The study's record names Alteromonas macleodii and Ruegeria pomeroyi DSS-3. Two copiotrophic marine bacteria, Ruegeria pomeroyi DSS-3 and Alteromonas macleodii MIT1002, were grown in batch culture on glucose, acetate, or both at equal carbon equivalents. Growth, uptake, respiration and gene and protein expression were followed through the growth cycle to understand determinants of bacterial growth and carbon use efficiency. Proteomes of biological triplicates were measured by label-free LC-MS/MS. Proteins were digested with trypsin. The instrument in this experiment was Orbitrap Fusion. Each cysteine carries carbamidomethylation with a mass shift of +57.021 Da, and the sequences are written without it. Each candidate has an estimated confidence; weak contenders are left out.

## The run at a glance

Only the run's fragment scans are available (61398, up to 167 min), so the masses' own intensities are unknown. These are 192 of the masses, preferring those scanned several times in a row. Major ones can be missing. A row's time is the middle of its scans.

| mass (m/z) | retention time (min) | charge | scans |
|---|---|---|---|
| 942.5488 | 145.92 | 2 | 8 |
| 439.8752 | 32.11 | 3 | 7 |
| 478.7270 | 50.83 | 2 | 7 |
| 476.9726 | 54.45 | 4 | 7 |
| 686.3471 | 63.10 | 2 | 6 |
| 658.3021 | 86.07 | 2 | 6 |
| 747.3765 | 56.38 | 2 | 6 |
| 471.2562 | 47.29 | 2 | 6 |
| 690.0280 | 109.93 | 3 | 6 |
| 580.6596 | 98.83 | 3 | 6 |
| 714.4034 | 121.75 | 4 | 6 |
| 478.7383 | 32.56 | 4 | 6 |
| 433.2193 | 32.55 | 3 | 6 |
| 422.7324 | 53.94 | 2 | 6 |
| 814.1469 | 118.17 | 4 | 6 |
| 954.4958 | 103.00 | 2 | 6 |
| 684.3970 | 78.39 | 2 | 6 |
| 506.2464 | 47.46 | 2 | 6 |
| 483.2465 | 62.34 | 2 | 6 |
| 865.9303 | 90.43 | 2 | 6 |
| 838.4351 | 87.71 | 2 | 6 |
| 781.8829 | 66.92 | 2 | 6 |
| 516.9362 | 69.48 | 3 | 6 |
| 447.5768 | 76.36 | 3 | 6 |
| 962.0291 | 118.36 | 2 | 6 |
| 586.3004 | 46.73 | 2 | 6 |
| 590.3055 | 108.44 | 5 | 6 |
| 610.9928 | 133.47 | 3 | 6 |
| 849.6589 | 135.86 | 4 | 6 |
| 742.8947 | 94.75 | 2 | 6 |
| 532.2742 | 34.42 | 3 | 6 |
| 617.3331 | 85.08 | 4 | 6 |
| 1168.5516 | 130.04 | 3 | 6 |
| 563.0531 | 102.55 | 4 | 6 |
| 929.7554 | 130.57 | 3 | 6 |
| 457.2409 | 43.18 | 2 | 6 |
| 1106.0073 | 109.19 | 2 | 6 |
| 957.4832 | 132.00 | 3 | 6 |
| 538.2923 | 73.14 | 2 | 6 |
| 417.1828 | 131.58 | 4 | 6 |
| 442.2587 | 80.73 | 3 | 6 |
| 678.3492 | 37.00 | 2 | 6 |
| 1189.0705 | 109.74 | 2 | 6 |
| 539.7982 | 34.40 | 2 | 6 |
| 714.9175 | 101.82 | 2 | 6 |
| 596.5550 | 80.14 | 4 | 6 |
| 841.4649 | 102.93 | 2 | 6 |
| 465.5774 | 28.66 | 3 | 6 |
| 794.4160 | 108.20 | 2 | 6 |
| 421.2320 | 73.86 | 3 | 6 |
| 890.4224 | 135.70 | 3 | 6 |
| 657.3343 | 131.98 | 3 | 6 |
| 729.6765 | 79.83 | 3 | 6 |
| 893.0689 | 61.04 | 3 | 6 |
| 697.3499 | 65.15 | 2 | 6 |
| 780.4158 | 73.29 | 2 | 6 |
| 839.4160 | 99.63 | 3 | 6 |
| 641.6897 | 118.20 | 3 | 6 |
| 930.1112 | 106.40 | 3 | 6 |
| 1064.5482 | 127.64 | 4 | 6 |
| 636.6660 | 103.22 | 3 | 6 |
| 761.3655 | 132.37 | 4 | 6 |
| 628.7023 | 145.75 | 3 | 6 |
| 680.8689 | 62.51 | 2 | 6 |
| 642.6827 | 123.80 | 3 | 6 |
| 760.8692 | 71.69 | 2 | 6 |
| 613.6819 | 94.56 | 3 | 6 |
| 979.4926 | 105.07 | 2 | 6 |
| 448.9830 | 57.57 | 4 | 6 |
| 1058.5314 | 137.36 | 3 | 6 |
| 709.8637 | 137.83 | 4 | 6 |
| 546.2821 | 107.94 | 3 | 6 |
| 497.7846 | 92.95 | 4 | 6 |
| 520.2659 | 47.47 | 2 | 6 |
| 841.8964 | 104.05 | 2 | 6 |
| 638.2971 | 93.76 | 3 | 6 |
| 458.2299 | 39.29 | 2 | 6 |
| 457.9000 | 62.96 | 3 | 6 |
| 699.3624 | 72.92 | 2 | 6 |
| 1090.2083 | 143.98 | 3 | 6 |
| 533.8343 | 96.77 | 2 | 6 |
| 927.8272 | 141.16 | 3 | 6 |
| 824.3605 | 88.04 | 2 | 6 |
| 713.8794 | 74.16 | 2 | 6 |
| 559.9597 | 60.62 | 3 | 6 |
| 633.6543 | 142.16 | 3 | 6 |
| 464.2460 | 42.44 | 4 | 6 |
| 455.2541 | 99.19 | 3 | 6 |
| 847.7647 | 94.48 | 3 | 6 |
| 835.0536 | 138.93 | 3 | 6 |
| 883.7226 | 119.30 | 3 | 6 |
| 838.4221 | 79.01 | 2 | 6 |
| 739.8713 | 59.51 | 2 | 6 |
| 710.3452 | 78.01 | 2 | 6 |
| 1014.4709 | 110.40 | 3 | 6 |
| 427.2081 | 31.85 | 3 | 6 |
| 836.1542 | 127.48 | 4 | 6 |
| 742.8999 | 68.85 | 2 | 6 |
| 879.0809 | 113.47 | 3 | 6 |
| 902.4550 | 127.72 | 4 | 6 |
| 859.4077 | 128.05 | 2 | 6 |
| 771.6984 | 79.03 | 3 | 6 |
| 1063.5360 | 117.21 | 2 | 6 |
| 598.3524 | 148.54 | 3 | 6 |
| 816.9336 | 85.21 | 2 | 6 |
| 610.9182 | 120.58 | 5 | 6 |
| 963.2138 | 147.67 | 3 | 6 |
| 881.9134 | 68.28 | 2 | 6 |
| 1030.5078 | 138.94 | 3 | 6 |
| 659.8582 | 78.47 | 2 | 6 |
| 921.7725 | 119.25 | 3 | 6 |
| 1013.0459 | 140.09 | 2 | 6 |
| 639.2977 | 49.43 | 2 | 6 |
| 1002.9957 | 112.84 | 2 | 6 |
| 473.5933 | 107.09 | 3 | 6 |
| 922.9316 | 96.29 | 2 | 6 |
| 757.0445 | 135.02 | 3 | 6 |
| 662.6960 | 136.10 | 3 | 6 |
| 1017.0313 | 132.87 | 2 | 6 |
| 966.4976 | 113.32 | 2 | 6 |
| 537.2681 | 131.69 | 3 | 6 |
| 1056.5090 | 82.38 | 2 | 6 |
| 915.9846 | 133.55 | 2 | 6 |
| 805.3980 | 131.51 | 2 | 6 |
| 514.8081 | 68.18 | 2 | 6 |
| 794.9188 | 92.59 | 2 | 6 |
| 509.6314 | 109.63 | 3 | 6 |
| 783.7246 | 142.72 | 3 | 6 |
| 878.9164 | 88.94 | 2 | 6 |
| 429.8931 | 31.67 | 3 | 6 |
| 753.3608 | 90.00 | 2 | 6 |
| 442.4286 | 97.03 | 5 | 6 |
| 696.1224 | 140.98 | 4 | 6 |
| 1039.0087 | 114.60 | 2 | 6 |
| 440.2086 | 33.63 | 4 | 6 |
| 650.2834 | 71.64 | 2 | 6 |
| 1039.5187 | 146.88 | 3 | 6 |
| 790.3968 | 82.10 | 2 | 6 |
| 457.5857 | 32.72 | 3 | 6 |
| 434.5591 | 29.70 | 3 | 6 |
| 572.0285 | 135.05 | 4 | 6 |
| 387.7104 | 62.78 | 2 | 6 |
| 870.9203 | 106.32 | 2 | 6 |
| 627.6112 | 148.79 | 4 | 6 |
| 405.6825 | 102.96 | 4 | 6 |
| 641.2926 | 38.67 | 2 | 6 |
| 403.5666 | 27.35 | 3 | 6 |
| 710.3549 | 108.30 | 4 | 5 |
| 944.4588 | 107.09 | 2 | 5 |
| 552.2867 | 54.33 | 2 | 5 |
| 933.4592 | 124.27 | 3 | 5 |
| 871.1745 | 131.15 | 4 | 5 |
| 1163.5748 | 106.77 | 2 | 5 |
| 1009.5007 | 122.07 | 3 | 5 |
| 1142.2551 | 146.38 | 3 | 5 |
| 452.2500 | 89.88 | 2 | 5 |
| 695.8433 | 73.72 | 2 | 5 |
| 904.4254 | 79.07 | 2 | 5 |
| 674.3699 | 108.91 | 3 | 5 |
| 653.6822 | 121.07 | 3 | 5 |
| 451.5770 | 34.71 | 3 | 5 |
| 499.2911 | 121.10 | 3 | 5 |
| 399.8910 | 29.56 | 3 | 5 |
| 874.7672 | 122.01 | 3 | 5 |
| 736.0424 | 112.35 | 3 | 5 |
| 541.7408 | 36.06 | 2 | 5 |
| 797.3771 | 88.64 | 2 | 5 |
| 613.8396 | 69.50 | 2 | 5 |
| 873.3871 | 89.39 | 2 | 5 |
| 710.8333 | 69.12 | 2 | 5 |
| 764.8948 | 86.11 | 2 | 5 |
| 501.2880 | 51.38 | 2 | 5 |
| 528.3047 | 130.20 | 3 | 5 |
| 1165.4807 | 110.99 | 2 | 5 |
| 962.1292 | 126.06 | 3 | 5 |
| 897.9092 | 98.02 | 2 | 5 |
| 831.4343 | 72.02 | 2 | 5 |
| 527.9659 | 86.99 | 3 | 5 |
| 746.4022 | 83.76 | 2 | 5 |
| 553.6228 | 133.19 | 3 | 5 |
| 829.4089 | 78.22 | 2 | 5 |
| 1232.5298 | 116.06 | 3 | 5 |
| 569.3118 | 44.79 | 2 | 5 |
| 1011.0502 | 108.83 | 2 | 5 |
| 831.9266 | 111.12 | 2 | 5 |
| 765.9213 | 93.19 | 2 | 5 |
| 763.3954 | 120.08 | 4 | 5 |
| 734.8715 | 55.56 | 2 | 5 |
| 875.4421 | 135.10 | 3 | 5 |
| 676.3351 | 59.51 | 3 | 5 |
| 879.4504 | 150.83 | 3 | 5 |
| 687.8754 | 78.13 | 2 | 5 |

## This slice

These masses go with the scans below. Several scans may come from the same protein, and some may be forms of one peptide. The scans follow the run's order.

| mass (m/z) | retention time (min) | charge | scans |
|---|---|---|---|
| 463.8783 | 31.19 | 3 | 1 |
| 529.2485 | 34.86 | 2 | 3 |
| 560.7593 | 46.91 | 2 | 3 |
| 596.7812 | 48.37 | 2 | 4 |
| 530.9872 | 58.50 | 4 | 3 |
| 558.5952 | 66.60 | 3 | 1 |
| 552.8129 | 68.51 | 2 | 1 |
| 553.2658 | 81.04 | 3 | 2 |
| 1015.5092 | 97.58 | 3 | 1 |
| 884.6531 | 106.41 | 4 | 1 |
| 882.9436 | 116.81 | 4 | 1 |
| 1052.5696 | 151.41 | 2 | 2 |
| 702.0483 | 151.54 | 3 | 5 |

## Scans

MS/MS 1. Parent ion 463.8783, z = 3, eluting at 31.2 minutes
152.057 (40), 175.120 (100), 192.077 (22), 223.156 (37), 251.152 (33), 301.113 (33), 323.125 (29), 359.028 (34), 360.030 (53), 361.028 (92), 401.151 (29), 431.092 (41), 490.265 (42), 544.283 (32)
Ions assigned: y1 at 175.120 | y4 at 490.265 | a2 at 223.156 | b2 at 251.152
Peptide candidates: {"LHM[+15.9949]EGAGMGDSLR": 0.15, "LHMEGAGM[+15.9949]GDSLR": 0.15}
These differ only in where the modification sits.
From: Pyrroline-5-carboxylate reductase, putative (SPO0165, Q5LWV6), if the peptide is right

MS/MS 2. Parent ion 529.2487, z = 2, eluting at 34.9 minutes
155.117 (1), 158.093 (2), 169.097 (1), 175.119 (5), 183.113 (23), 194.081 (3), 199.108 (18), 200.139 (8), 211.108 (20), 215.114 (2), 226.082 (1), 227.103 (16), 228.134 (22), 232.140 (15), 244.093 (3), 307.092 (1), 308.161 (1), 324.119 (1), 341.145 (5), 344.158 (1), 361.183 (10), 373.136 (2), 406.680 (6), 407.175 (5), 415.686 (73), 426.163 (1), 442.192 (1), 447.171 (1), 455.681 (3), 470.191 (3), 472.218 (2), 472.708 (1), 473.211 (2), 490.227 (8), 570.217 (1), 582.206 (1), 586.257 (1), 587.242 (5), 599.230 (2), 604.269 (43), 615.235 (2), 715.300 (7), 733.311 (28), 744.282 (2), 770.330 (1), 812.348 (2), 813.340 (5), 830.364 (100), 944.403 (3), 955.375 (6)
Ions assigned: y7 at 830.364 | y7^2+ at 415.686 | y5 at 604.269 | y6 at 733.311 | b2 at 228.134 | b2-17 at 211.108 | PE-28 internal at 199.108 | PE internal at 227.103 | y2 at 232.140 | y3 at 361.183 | a2 at 200.139 | y4 at 490.227 | y6-18 at 715.300 | y7-18^2+ at 406.680 | y7-17^2+ at 407.175 | NPE internal at 341.145 | y5-17 at 587.242 | y7-17 at 813.340 | y1 at 175.119 | y8 at 944.403 | PENE internal at 470.191 | EN internal at 244.093 | y7-18 at 812.348 | y1-17 at 158.093 | ENE internal at 373.136 | y4-18 at 472.218 | PENEE internal at 599.230 | y2-17 at 215.114 | y8^2+ isotope at 473.211 | y5-18 at 586.257 | y8^2+ at 472.708 | EN-18 internal at 226.082 | b3-17 at 308.161 | y3-17 at 344.158
Peptide candidates: {"LNPENEEGR": 0.99}
From: Phospho-2-dehydro-3-deoxyheptonate aldolase (SPO1942, Q5LS28)

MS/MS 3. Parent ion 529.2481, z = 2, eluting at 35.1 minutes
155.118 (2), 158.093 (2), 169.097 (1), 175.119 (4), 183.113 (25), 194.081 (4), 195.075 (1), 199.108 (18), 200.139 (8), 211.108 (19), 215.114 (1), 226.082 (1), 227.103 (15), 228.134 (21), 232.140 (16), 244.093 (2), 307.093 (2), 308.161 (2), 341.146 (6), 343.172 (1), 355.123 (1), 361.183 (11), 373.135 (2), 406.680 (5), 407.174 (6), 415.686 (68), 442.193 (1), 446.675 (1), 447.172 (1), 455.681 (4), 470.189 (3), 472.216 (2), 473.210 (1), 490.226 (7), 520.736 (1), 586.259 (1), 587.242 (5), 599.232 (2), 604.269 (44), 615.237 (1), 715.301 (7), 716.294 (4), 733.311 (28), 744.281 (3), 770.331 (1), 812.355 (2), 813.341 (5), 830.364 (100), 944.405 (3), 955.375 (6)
Same precursor as scan 2 and at about the same time. Shared peaks include scan 2's y2, y3, y4, y5, y6, y7, y7^2+ and y8.
Ions assigned: y7 at 830.364 | y7^2+ at 415.686 | y5 at 604.269 | y6 at 733.311 | b2 at 228.134 | b2-17 at 211.108 | PE-28 internal at 199.108 | y2 at 232.140 | PE internal at 227.103 | y3 at 361.183 | a2 at 200.139 | y4 at 490.226 | y6-18 at 715.301 | NPE internal at 341.146 | y7-17^2+ at 407.174 | y7-18^2+ at 406.680 | y5-17 at 587.242 | y7-17 at 813.341 | y1 at 175.119 | PENE internal at 470.189 | y8 at 944.405 | y1-17 at 158.093 | PENEE internal at 599.232 | EN internal at 244.093 | y4-18 at 472.216 | y7-18 at 812.355 | b3-17 at 308.161 | ENE internal at 373.135 | y5-18 at 586.259 | y2-17 at 215.114 | y3-18 at 343.172 | p-17^2+ at 520.736 | EN-18 internal at 226.082 | ENE-18 internal at 355.123
Peptide candidates: {"LNPENEEGR": 0.99}
From: Phospho-2-dehydro-3-deoxyheptonate aldolase (SPO1942, Q5LS28)

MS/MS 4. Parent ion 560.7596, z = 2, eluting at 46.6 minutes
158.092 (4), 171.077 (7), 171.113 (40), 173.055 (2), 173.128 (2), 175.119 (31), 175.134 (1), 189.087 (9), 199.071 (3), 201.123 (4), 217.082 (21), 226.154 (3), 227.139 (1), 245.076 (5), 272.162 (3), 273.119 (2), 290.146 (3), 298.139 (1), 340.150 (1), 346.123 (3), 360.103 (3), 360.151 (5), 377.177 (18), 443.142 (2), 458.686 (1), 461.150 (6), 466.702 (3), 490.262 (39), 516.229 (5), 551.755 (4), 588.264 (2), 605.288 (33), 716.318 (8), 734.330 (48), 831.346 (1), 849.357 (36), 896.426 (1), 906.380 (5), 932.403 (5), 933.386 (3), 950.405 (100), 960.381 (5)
Ions assigned: y8 at 950.405 | y6 at 734.330 | b2 at 171.113 | y4 at 490.262 | y7 at 849.357 | y5 at 605.288 | y1 at 175.119 | TD internal at 217.082 | y3 at 377.177 | TD-28 internal at 189.087 | y6-18 at 716.318 | TDED internal at 461.150 | DE internal at 245.076 | b5 at 516.229 | y8-18 at 932.403 | y3-17 at 360.151 | VT internal at 201.123 | y1-17 at 158.092 | p-18^2+ at 551.755 | TD-18 internal at 199.071 | DED internal at 360.103 | y2 at 290.146 | b3 at 272.162 | y8-17 at 933.386 | TDE internal at 346.123 | y8-18^2+ at 466.702 | y2-17 at 273.119 | VT-28 internal at 173.128 | y5-17 at 588.264 | y7-18 at 831.346
Peptide candidates: {"AVTDEDLSDR": 0.99}
From: Phospho-2-dehydro-3-deoxyheptonate aldolase (SPO1942, Q5LS28)

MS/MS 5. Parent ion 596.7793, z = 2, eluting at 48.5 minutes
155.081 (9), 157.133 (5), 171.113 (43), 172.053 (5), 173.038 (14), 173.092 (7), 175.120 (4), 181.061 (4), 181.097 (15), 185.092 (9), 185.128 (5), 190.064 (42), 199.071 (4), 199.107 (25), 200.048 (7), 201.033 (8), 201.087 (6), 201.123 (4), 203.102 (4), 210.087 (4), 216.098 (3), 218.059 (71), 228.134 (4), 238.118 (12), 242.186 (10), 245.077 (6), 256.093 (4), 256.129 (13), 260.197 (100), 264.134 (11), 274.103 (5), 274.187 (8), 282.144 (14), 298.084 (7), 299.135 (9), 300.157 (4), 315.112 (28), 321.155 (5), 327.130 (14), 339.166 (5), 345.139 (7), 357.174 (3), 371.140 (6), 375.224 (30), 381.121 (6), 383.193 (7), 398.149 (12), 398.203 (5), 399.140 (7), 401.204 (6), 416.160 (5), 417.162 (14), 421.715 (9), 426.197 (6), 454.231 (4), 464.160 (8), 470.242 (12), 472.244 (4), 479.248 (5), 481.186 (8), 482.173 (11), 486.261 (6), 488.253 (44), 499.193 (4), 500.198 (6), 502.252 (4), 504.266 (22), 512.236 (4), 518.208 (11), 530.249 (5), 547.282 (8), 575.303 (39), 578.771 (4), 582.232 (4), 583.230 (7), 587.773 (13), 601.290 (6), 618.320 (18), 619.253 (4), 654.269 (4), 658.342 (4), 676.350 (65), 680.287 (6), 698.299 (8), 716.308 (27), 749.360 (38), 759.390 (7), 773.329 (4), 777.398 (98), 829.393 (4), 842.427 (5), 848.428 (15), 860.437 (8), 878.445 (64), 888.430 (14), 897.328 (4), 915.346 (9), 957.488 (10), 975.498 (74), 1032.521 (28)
Ions assigned: y2 at 260.197 | y7 at 777.398 | y9 at 975.498 | b2 at 218.059 | y6 at 676.350 | y8 at 878.445 | y9^2+ at 488.253 | PT-28 internal at 171.113 | a2 at 190.064 | y5 at 575.303 | y3 at 375.224 | b3 at 315.112 | y10 at 1032.521 | PT internal at 199.107 | y4 at 504.266 | PT-18 internal at 181.097 | TAED internal at 417.162 | PTT-18 internal at 282.144 | p-18^2+ at 587.773 | GPT internal at 256.129 | GPT-18 internal at 238.118 | b4-18 at 398.149 | y2-18 at 242.186 | y9-18 at 957.488 | b9-18 at 915.346 | TT-18 internal at 185.092 | GP internal at 155.081 | y8-18 at 860.437 | y7-18 at 759.390 | b2-18 at 200.048 | TA internal at 173.092 | PTTT internal at 401.204 | AE internal at 201.087 | ED internal at 245.077 | b4 at 416.160 | y9-18^2+ at 479.248 | b5-18 at 499.193 | y6-18 at 658.342 | TT internal at 203.102 | PTT internal at 300.157 | GPTT internal at 357.174
Peptide candidates: {"CGPTTTAEDLK": 0.99}
From: Phospho-2-dehydro-3-deoxyheptonate aldolase (SPO1942, Q5LS28)
Apparently also in the isolation window: ESGAVMASGEVR (2+, m/z 596.78): y1 at 175.120 | b3 at 274.103 | y2 at 274.187 | b4 at 345.139 | y5 at 547.282 | y6 at 618.320 | y7 at 749.360 | y8 at 848.428

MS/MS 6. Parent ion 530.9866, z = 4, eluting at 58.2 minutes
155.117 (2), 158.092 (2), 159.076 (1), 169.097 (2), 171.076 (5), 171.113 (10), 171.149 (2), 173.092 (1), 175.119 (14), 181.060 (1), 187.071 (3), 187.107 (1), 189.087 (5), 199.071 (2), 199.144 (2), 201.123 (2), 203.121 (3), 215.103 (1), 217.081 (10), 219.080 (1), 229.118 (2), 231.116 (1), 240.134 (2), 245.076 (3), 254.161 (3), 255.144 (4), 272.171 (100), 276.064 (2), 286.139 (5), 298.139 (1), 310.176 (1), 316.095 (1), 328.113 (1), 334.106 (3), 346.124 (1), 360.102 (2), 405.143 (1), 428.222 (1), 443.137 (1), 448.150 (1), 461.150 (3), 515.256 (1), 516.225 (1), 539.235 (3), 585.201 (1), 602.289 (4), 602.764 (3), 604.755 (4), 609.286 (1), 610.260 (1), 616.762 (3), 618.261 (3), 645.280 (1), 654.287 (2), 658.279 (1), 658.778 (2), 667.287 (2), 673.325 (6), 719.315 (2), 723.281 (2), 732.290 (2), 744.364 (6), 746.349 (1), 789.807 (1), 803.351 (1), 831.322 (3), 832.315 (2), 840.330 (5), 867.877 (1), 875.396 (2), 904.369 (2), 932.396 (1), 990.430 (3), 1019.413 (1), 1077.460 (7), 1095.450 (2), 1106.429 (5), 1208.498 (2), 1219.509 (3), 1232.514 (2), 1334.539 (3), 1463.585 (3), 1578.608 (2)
Compared with scan 4, this peptide measures about 1000.41 Da heavier. The peaks in common include that scan's b2, b5 and y1.
Ions assigned: y2 at 272.171 | y1 at 175.119 | TD internal at 217.081 | b2 at 171.113 | TD-28 internal at 189.087 | y2-17 at 255.144 | TDED internal at 461.150 | y2-18 at 254.161 | y5 at 618.261 | DE internal at 245.076 | CD internal at 276.064 | VT internal at 201.123 | DL internal at 229.118 | DED internal at 360.102 | y6 at 719.315 | TD-18 internal at 199.071 | y1-17 at 158.092 | TACD internal at 448.150 | TDE internal at 346.124 | y13^2+ at 803.351 | b5 at 516.225 | b15^2+ at 867.877 | TDE-18 internal at 328.113 | TA internal at 173.092
Peptide candidates: {"AVTDEDLSDRYHTACDPR": 0.90}
From: Phospho-2-dehydro-3-deoxyheptonate aldolase (SPO1942, Q5LS28)

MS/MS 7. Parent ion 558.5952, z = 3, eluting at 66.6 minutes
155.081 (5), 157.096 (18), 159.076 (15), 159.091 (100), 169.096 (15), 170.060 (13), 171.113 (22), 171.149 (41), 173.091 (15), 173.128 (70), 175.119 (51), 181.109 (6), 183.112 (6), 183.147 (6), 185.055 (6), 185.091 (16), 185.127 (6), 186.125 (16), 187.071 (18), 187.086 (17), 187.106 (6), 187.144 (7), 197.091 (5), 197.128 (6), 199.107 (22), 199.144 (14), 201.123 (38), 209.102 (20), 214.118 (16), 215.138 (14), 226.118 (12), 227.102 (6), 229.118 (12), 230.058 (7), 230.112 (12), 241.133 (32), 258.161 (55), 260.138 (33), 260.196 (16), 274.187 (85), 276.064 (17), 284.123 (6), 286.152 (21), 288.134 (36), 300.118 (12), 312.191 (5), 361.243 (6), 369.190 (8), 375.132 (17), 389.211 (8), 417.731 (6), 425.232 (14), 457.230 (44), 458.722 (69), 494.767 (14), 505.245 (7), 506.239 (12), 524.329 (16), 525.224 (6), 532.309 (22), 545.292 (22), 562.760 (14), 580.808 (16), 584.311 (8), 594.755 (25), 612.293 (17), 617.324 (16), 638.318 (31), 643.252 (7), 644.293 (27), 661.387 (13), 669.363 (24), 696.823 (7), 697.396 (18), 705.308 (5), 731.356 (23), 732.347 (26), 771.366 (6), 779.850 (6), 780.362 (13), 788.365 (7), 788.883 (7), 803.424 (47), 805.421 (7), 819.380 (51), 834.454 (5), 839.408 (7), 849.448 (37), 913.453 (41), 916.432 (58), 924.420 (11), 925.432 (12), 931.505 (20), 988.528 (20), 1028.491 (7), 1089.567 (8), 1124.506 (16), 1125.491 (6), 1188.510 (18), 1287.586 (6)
Ions assigned: Imm-W at 159.091 | a2 at 173.128 | y8^2+ at 457.230 | y8 at 913.453 | b2 at 201.123 | y11^2+ at 644.293 | y10^2+ at 594.755 | y6 at 669.363 | y5 at 532.309 | y10 at 1188.510 | y11-64^2+ at 612.293 | VCD internal at 375.132 | y2 at 260.196 | y10-64 at 1124.506 | y8-64^2+ at 425.232 | y10-64^2+ at 562.760 | b3-18 at 369.190 | y3 at 361.243 | b2-18 at 183.112 | y11 at 1287.586
Peptide candidates: {"VTWVCDPM[+15.9949]HGNTIK": 0.99}
From: Phospho-2-dehydro-3-deoxyheptonate aldolase (SPO1942, Q5LS28)
Apparently also in the isolation window: VVPSDLDDVR (2+, m/z 557.79): y1 at 175.119 | b2 at 199.144 | y2 at 274.187 | y3 at 389.211 | y5 at 617.324 | y6 at 732.347 | y7 at 819.380 | y8 at 916.432

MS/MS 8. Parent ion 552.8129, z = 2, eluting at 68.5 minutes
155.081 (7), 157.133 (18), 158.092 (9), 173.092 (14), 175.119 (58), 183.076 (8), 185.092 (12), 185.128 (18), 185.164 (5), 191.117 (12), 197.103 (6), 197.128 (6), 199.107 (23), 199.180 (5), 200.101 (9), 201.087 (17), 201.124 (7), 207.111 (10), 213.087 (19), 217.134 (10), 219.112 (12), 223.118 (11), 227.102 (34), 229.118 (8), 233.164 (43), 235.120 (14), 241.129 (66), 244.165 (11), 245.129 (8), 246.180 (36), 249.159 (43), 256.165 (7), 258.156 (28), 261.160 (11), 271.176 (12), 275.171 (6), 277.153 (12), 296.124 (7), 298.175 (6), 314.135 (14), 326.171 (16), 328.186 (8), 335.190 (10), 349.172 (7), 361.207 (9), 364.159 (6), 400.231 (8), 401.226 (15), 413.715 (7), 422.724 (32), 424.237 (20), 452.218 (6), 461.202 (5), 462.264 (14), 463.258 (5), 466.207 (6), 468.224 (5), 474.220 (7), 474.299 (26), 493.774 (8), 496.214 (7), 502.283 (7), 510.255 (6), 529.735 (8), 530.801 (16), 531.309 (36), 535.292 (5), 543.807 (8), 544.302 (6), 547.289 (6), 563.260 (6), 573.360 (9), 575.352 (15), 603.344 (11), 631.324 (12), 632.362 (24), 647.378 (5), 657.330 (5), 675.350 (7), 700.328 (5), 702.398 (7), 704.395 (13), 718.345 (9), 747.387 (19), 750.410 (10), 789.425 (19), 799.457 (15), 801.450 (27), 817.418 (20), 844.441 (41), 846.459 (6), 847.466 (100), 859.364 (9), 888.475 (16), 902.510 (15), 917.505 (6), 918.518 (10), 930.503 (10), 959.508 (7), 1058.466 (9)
Ions assigned: y7 at 847.466 | b2-17 at 241.129 | y1 at 175.119 | b2 at 258.156 | y4 at 474.299 | y7^2+ at 424.237 | b7 at 817.418 | a7 at 789.425 | RPF internal at 401.226 | a8 at 902.510 | b5 at 631.324 | y2-17 at 271.176 | y5 at 603.344 | y6 at 750.410 | b8 at 930.503 | b6 at 718.345 | y1-17 at 158.092 | y8-17^2+ at 493.774 | p-18^2+ at 543.807 | b4 at 502.283 | p-17^2+ at 544.302 | PFES internal at 461.202
Peptide candidates: {"TRPFESVLR": 0.99}
From: Phospho-2-dehydro-3-deoxyheptonate aldolase (SPO1942, Q5LS28)
Apparently also in the isolation window: IYAGTEHPHEAQAPEVLDVK (4+, m/z 551.78): y2 at 246.180 | b2 at 277.153 | y3 at 361.207 | y5 at 573.360 | y6 at 702.398 | y7 at 799.457

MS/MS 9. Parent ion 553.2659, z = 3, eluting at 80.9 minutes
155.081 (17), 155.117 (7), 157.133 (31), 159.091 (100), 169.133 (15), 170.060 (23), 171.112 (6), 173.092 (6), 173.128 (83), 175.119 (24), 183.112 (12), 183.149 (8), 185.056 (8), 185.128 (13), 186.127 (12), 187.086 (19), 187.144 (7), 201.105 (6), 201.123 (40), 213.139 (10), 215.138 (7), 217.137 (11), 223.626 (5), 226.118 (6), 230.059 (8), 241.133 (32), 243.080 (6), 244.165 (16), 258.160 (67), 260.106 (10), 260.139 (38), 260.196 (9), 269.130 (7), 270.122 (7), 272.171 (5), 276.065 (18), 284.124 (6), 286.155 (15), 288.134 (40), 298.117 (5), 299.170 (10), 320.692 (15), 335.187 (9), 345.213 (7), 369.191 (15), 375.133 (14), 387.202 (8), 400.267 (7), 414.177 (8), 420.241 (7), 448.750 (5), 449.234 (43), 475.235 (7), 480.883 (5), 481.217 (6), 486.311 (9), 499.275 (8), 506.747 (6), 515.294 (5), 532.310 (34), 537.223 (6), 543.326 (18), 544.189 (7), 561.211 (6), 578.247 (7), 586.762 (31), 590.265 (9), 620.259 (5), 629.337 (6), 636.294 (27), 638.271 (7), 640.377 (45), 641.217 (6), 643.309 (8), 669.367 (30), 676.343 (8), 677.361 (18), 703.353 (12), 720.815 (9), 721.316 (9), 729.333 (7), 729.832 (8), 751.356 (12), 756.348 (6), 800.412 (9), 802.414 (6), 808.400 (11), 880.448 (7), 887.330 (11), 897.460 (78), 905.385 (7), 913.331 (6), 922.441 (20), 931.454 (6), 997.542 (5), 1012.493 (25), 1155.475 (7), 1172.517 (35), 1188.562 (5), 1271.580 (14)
Compared with scan 7, this peptide measures about 15.99 Da lighter. The peaks in common include scan 7's b2, y2, y5 and y6. Moved by the same mass, divided by the ion's charge: that scan's y8 to 897.460, y8^2+ to 449.234, y10 to 1172.517, y10^2+ to 586.762, y11 to 1271.580.
Ions assigned: Imm-W at 159.091 | a2 at 173.128 | y8 at 897.460 | WV-28 internal at 258.160 | y8^2+ at 449.234 | b2 at 201.123 | TW internal at 288.134 | TW-28 internal at 260.139 | y10 at 1172.517 | y5 at 532.310 | y10^2+ at 586.762 | y6 at 669.367 | y11^2+ at 636.294 | y9 at 1012.493 | CD internal at 276.065 | WV internal at 286.155 | b3-18 at 369.191 | VCD internal at 375.133 | y11 at 1271.580 | b2-18 at 183.112 | VC internal at 260.106 | y6^2+ at 335.187 | y12-17^2+ isotope at 721.316 | y12-17^2+ at 720.815 | y2 at 260.196 | y7 at 800.412 | b3 at 387.202 | y12^2+ isotope at 729.832 | TI internal at 215.138 | TI-28 internal at 187.144 | y10-17^2+ at 578.247 | TW-18 internal at 270.122 | y12^2+ at 729.333 | PMHGNT internal at 638.271 | y9^2+ at 506.747 | b13^2+ at 756.348 | PMHGN internal at 537.223 | WVCD internal at 561.211
Peptide candidates: {"VTWVCDPMHGNTIK": 0.99}
From: Phospho-2-dehydro-3-deoxyheptonate aldolase (SPO1942, Q5LS28)
Apparently also in the isolation window: EALVGVHQVHSPDVVTVTGPLNDKPR (5+, m/z 553.70): y1 at 175.119 | y2 at 272.171 | y3 at 400.267 | y4 at 515.294 | y5 at 629.337 | y9 at 997.542

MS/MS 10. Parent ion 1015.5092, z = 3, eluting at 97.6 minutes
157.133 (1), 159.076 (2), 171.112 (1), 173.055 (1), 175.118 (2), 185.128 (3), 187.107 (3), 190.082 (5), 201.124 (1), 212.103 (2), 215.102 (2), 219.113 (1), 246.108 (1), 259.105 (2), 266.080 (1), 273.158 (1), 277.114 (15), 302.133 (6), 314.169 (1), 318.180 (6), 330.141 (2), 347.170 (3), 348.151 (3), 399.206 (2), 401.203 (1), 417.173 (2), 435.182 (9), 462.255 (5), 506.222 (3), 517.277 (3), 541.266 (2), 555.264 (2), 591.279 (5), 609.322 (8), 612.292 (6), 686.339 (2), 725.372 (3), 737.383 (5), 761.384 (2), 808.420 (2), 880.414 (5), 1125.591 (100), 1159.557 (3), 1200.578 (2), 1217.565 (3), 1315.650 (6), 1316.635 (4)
Ions assigned: none made
Peptide candidates: no reliable match

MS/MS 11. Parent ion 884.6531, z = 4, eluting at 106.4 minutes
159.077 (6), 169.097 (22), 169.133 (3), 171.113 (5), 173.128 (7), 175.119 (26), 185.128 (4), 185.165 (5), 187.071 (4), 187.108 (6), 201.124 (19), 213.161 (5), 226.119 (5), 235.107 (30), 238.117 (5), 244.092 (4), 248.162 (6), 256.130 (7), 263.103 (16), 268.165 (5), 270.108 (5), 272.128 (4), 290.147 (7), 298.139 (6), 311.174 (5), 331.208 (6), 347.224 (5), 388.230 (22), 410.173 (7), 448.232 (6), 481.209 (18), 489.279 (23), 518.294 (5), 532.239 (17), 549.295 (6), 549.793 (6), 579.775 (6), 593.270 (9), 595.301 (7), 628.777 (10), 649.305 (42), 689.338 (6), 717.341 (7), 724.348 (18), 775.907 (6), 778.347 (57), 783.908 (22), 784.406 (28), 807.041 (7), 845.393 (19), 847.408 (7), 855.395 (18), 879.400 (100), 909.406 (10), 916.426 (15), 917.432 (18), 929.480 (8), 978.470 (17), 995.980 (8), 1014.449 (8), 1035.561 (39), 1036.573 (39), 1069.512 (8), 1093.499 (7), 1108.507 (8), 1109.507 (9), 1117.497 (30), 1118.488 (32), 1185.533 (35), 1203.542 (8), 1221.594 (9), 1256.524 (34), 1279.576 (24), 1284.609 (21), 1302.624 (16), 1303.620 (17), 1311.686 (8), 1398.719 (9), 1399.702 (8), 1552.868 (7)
Ions assigned: y8 at 879.400 | y7 at 778.347 | y6 at 649.305 | b11-18 at 1185.533 | y21^2+ at 1117.497 | a2 at 235.107 | y1 at 175.119 | b24^2+ at 1279.576 | y5 at 489.279 | y4 at 388.230 | b12-18 at 1284.609 | b7 at 845.393 | TV internal at 201.124 | b4 at 481.209 | b8 isotope at 917.432 | b12 isotope at 1303.620 | y9 at 978.470 | b2 at 263.103 | b12 at 1302.624 | b8 at 916.426 | b11-18^2+ at 593.270 | y21-18^2+ at 1108.507 | b11 at 1203.542 | b3 at 410.173 | y10 at 1093.499 | b6 at 717.341 | TV-28 internal at 173.128 | PGGVHF internal at 595.301 | GT internal at 159.077 | PGGVH internal at 448.232 | y3 at 331.208 | a6 at 689.338 | AV internal at 171.113 | VPGG internal at 311.174 | QD internal at 244.092 | EG internal at 187.071
Peptide candidates: {"DFFAVHQAEGTVPGGVHFEMTGQDVTECTGGVR": 0.99}
From: Phospho-2-dehydro-3-deoxyheptonate aldolase (SPO1942, Q5LS28)

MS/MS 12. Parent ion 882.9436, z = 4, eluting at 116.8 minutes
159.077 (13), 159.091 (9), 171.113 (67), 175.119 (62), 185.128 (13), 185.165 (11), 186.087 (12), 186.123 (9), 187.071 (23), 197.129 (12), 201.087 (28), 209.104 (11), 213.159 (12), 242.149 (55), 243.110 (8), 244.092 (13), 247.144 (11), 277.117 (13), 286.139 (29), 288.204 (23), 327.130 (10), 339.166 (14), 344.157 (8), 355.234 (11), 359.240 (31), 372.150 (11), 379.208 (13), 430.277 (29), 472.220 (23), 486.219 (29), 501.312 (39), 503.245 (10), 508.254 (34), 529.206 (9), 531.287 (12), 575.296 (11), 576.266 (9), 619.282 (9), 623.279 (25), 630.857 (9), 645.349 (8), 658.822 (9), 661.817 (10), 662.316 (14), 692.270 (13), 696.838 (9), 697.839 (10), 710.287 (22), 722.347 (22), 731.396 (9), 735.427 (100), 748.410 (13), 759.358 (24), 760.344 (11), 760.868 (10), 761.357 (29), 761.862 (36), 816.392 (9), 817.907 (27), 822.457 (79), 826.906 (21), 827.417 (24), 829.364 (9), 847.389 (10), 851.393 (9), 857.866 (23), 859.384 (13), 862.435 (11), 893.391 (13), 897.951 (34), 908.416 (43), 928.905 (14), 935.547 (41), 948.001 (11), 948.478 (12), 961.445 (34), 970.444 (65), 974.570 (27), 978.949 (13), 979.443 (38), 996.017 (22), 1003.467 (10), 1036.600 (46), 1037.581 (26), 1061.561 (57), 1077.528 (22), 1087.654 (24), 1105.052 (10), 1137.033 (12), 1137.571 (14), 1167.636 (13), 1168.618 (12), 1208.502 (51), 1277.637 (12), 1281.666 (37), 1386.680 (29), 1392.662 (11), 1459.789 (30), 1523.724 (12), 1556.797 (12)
Ions assigned: none made
Peptide candidates: unassigned

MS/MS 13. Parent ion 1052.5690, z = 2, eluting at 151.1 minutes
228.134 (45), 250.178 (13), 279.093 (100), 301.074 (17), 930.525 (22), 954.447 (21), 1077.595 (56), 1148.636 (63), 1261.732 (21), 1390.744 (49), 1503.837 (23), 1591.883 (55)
Ions assigned: y10 at 1148.636 | y9 at 1077.595 | y12 at 1390.744 | b2 at 228.134 | y13 at 1503.837 | y8 at 930.525 | y11 at 1261.732
Peptide candidates: {"LNASQSLELAFLVAEELTR": 0.90}
From: Phospho-2-dehydro-3-deoxyheptonate aldolase (SPO1942, Q5LS28)

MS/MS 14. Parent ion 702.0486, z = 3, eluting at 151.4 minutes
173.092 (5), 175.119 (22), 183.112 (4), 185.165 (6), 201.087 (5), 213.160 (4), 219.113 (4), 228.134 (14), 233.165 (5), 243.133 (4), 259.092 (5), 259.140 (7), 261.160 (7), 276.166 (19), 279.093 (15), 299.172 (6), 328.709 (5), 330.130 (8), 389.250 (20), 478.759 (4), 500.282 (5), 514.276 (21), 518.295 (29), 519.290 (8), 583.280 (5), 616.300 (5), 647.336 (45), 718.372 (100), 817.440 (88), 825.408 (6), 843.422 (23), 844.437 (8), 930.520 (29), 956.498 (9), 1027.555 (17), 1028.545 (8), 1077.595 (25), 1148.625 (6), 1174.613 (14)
The same neutral mass as scan 13, in a different charge state and at about the same time. The peaks in common include that scan's b2, y8, y9 and y10.
Ions assigned: y6 at 718.372 | y7 at 817.440 | y5 at 647.336 | y4 at 518.295 | y8 at 930.520 | y9 at 1077.595 | b8 at 843.422 | y1 at 175.119 | y3 at 389.250 | y2 at 276.166 | b2 at 228.134 | b11 at 1174.613 | b9 at 956.498 | AEE internal at 330.130 | y2-17 at 259.140 | FL internal at 261.160 | b3 at 299.172 | b8-18 at 825.408 | y10 at 1148.625 | LV-28 internal at 185.165 | FL-28 internal at 233.165 | AE internal at 201.087 | EE internal at 259.092 | y4-18 at 500.282 | AE-28 internal at 173.092 | b6-18 at 583.280 | LE internal at 243.133 | AF internal at 219.113 | LV internal at 213.160
Peptide candidates: {"LNASQSLELAFLVAEELTR": 0.99}
From: Phospho-2-dehydro-3-deoxyheptonate aldolase (SPO1942, Q5LS28)

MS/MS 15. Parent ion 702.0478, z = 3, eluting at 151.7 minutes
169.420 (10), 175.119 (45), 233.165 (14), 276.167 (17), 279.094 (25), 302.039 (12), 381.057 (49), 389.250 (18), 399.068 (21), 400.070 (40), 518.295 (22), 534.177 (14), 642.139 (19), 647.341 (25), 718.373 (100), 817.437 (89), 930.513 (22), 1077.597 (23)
Same precursor as scan 14 and at about the same time. The peaks in common include that scan's y2, y3, y4, y5, y6, y7, y8 and y9.
Ions assigned: y6 at 718.373 | y7 at 817.437 | y1 at 175.119 | y5 at 647.341 | y9 at 1077.597 | y8 at 930.513 | y4 at 518.295 | y3 at 389.250 | y2 at 276.167
Peptide candidates: {"LNASQSLELAFLVAEELTR": 0.99}
From: Phospho-2-dehydro-3-deoxyheptonate aldolase (SPO1942, Q5LS28)

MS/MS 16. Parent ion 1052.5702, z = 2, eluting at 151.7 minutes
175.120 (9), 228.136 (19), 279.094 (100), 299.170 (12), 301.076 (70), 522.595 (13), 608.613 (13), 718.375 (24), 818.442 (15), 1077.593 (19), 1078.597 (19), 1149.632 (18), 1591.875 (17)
Same neutral mass as scan 14, at another charge and at about the same time. Recurring here: scan 14's b2, b3, y1, y6 and y9.
Ions assigned: y6 at 718.375 | y9 isotope at 1078.597 | b2 at 228.136 | y9 at 1077.593 | b3 at 299.170 | y1 at 175.120
Peptide candidates: {"LNASQSLELAFLVAEELTR": 0.90}
From: Phospho-2-dehydro-3-deoxyheptonate aldolase (SPO1942, Q5LS28)

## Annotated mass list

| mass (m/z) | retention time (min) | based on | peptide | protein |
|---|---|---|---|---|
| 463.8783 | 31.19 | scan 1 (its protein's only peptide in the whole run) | LHM[+15.9949]EGAGMGDSLR (only a guess) | Pyrroline-5-carboxylate reductase, putative (Q5LWV6), if the peptide is right (rests on one peptide) |
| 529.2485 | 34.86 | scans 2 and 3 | LNPENEEGR | Phospho-2-dehydro-3-deoxyheptonate aldolase (Q5LS28) |
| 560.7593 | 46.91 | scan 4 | AVTDEDLSDR | Phospho-2-dehydro-3-deoxyheptonate aldolase (Q5LS28) |
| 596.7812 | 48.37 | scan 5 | CGPTTTAEDLK | Phospho-2-dehydro-3-deoxyheptonate aldolase (Q5LS28) |
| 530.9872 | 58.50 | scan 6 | AVTDEDLSDRYHTACDPR | Phospho-2-dehydro-3-deoxyheptonate aldolase (Q5LS28) |
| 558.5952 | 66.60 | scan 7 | VTWVCDPM[+15.9949]HGNTIK | Phospho-2-dehydro-3-deoxyheptonate aldolase (Q5LS28) |
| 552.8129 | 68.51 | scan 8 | TRPFESVLR | Phospho-2-dehydro-3-deoxyheptonate aldolase (Q5LS28) |
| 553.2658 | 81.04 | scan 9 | VTWVCDPMHGNTIK | Phospho-2-dehydro-3-deoxyheptonate aldolase (Q5LS28) |
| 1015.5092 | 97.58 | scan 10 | unknown | - |
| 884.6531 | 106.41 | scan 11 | DFFAVHQAEGTVPGGVHFEMTGQDVTECTGGVR | Phospho-2-dehydro-3-deoxyheptonate aldolase (Q5LS28) |
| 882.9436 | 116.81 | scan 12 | unknown | - |
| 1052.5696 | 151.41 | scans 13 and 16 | LNASQSLELAFLVAEELTR | Phospho-2-dehydro-3-deoxyheptonate aldolase (Q5LS28) |
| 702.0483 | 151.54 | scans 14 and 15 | LNASQSLELAFLVAEELTR | Phospho-2-dehydro-3-deoxyheptonate aldolase (Q5LS28) |

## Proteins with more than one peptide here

- Scans 2, 3, 4, 5, 6, 7, 8, 9, 11, 13, 14, 15 and 16: 8 peptides of Phospho-2-dehydro-3-deoxyheptonate aldolase (SPO1942, Q5LS28). These scans cover residues 299-309, 315-323, 353-366, 373-381 and 385-454 of its 465 residues.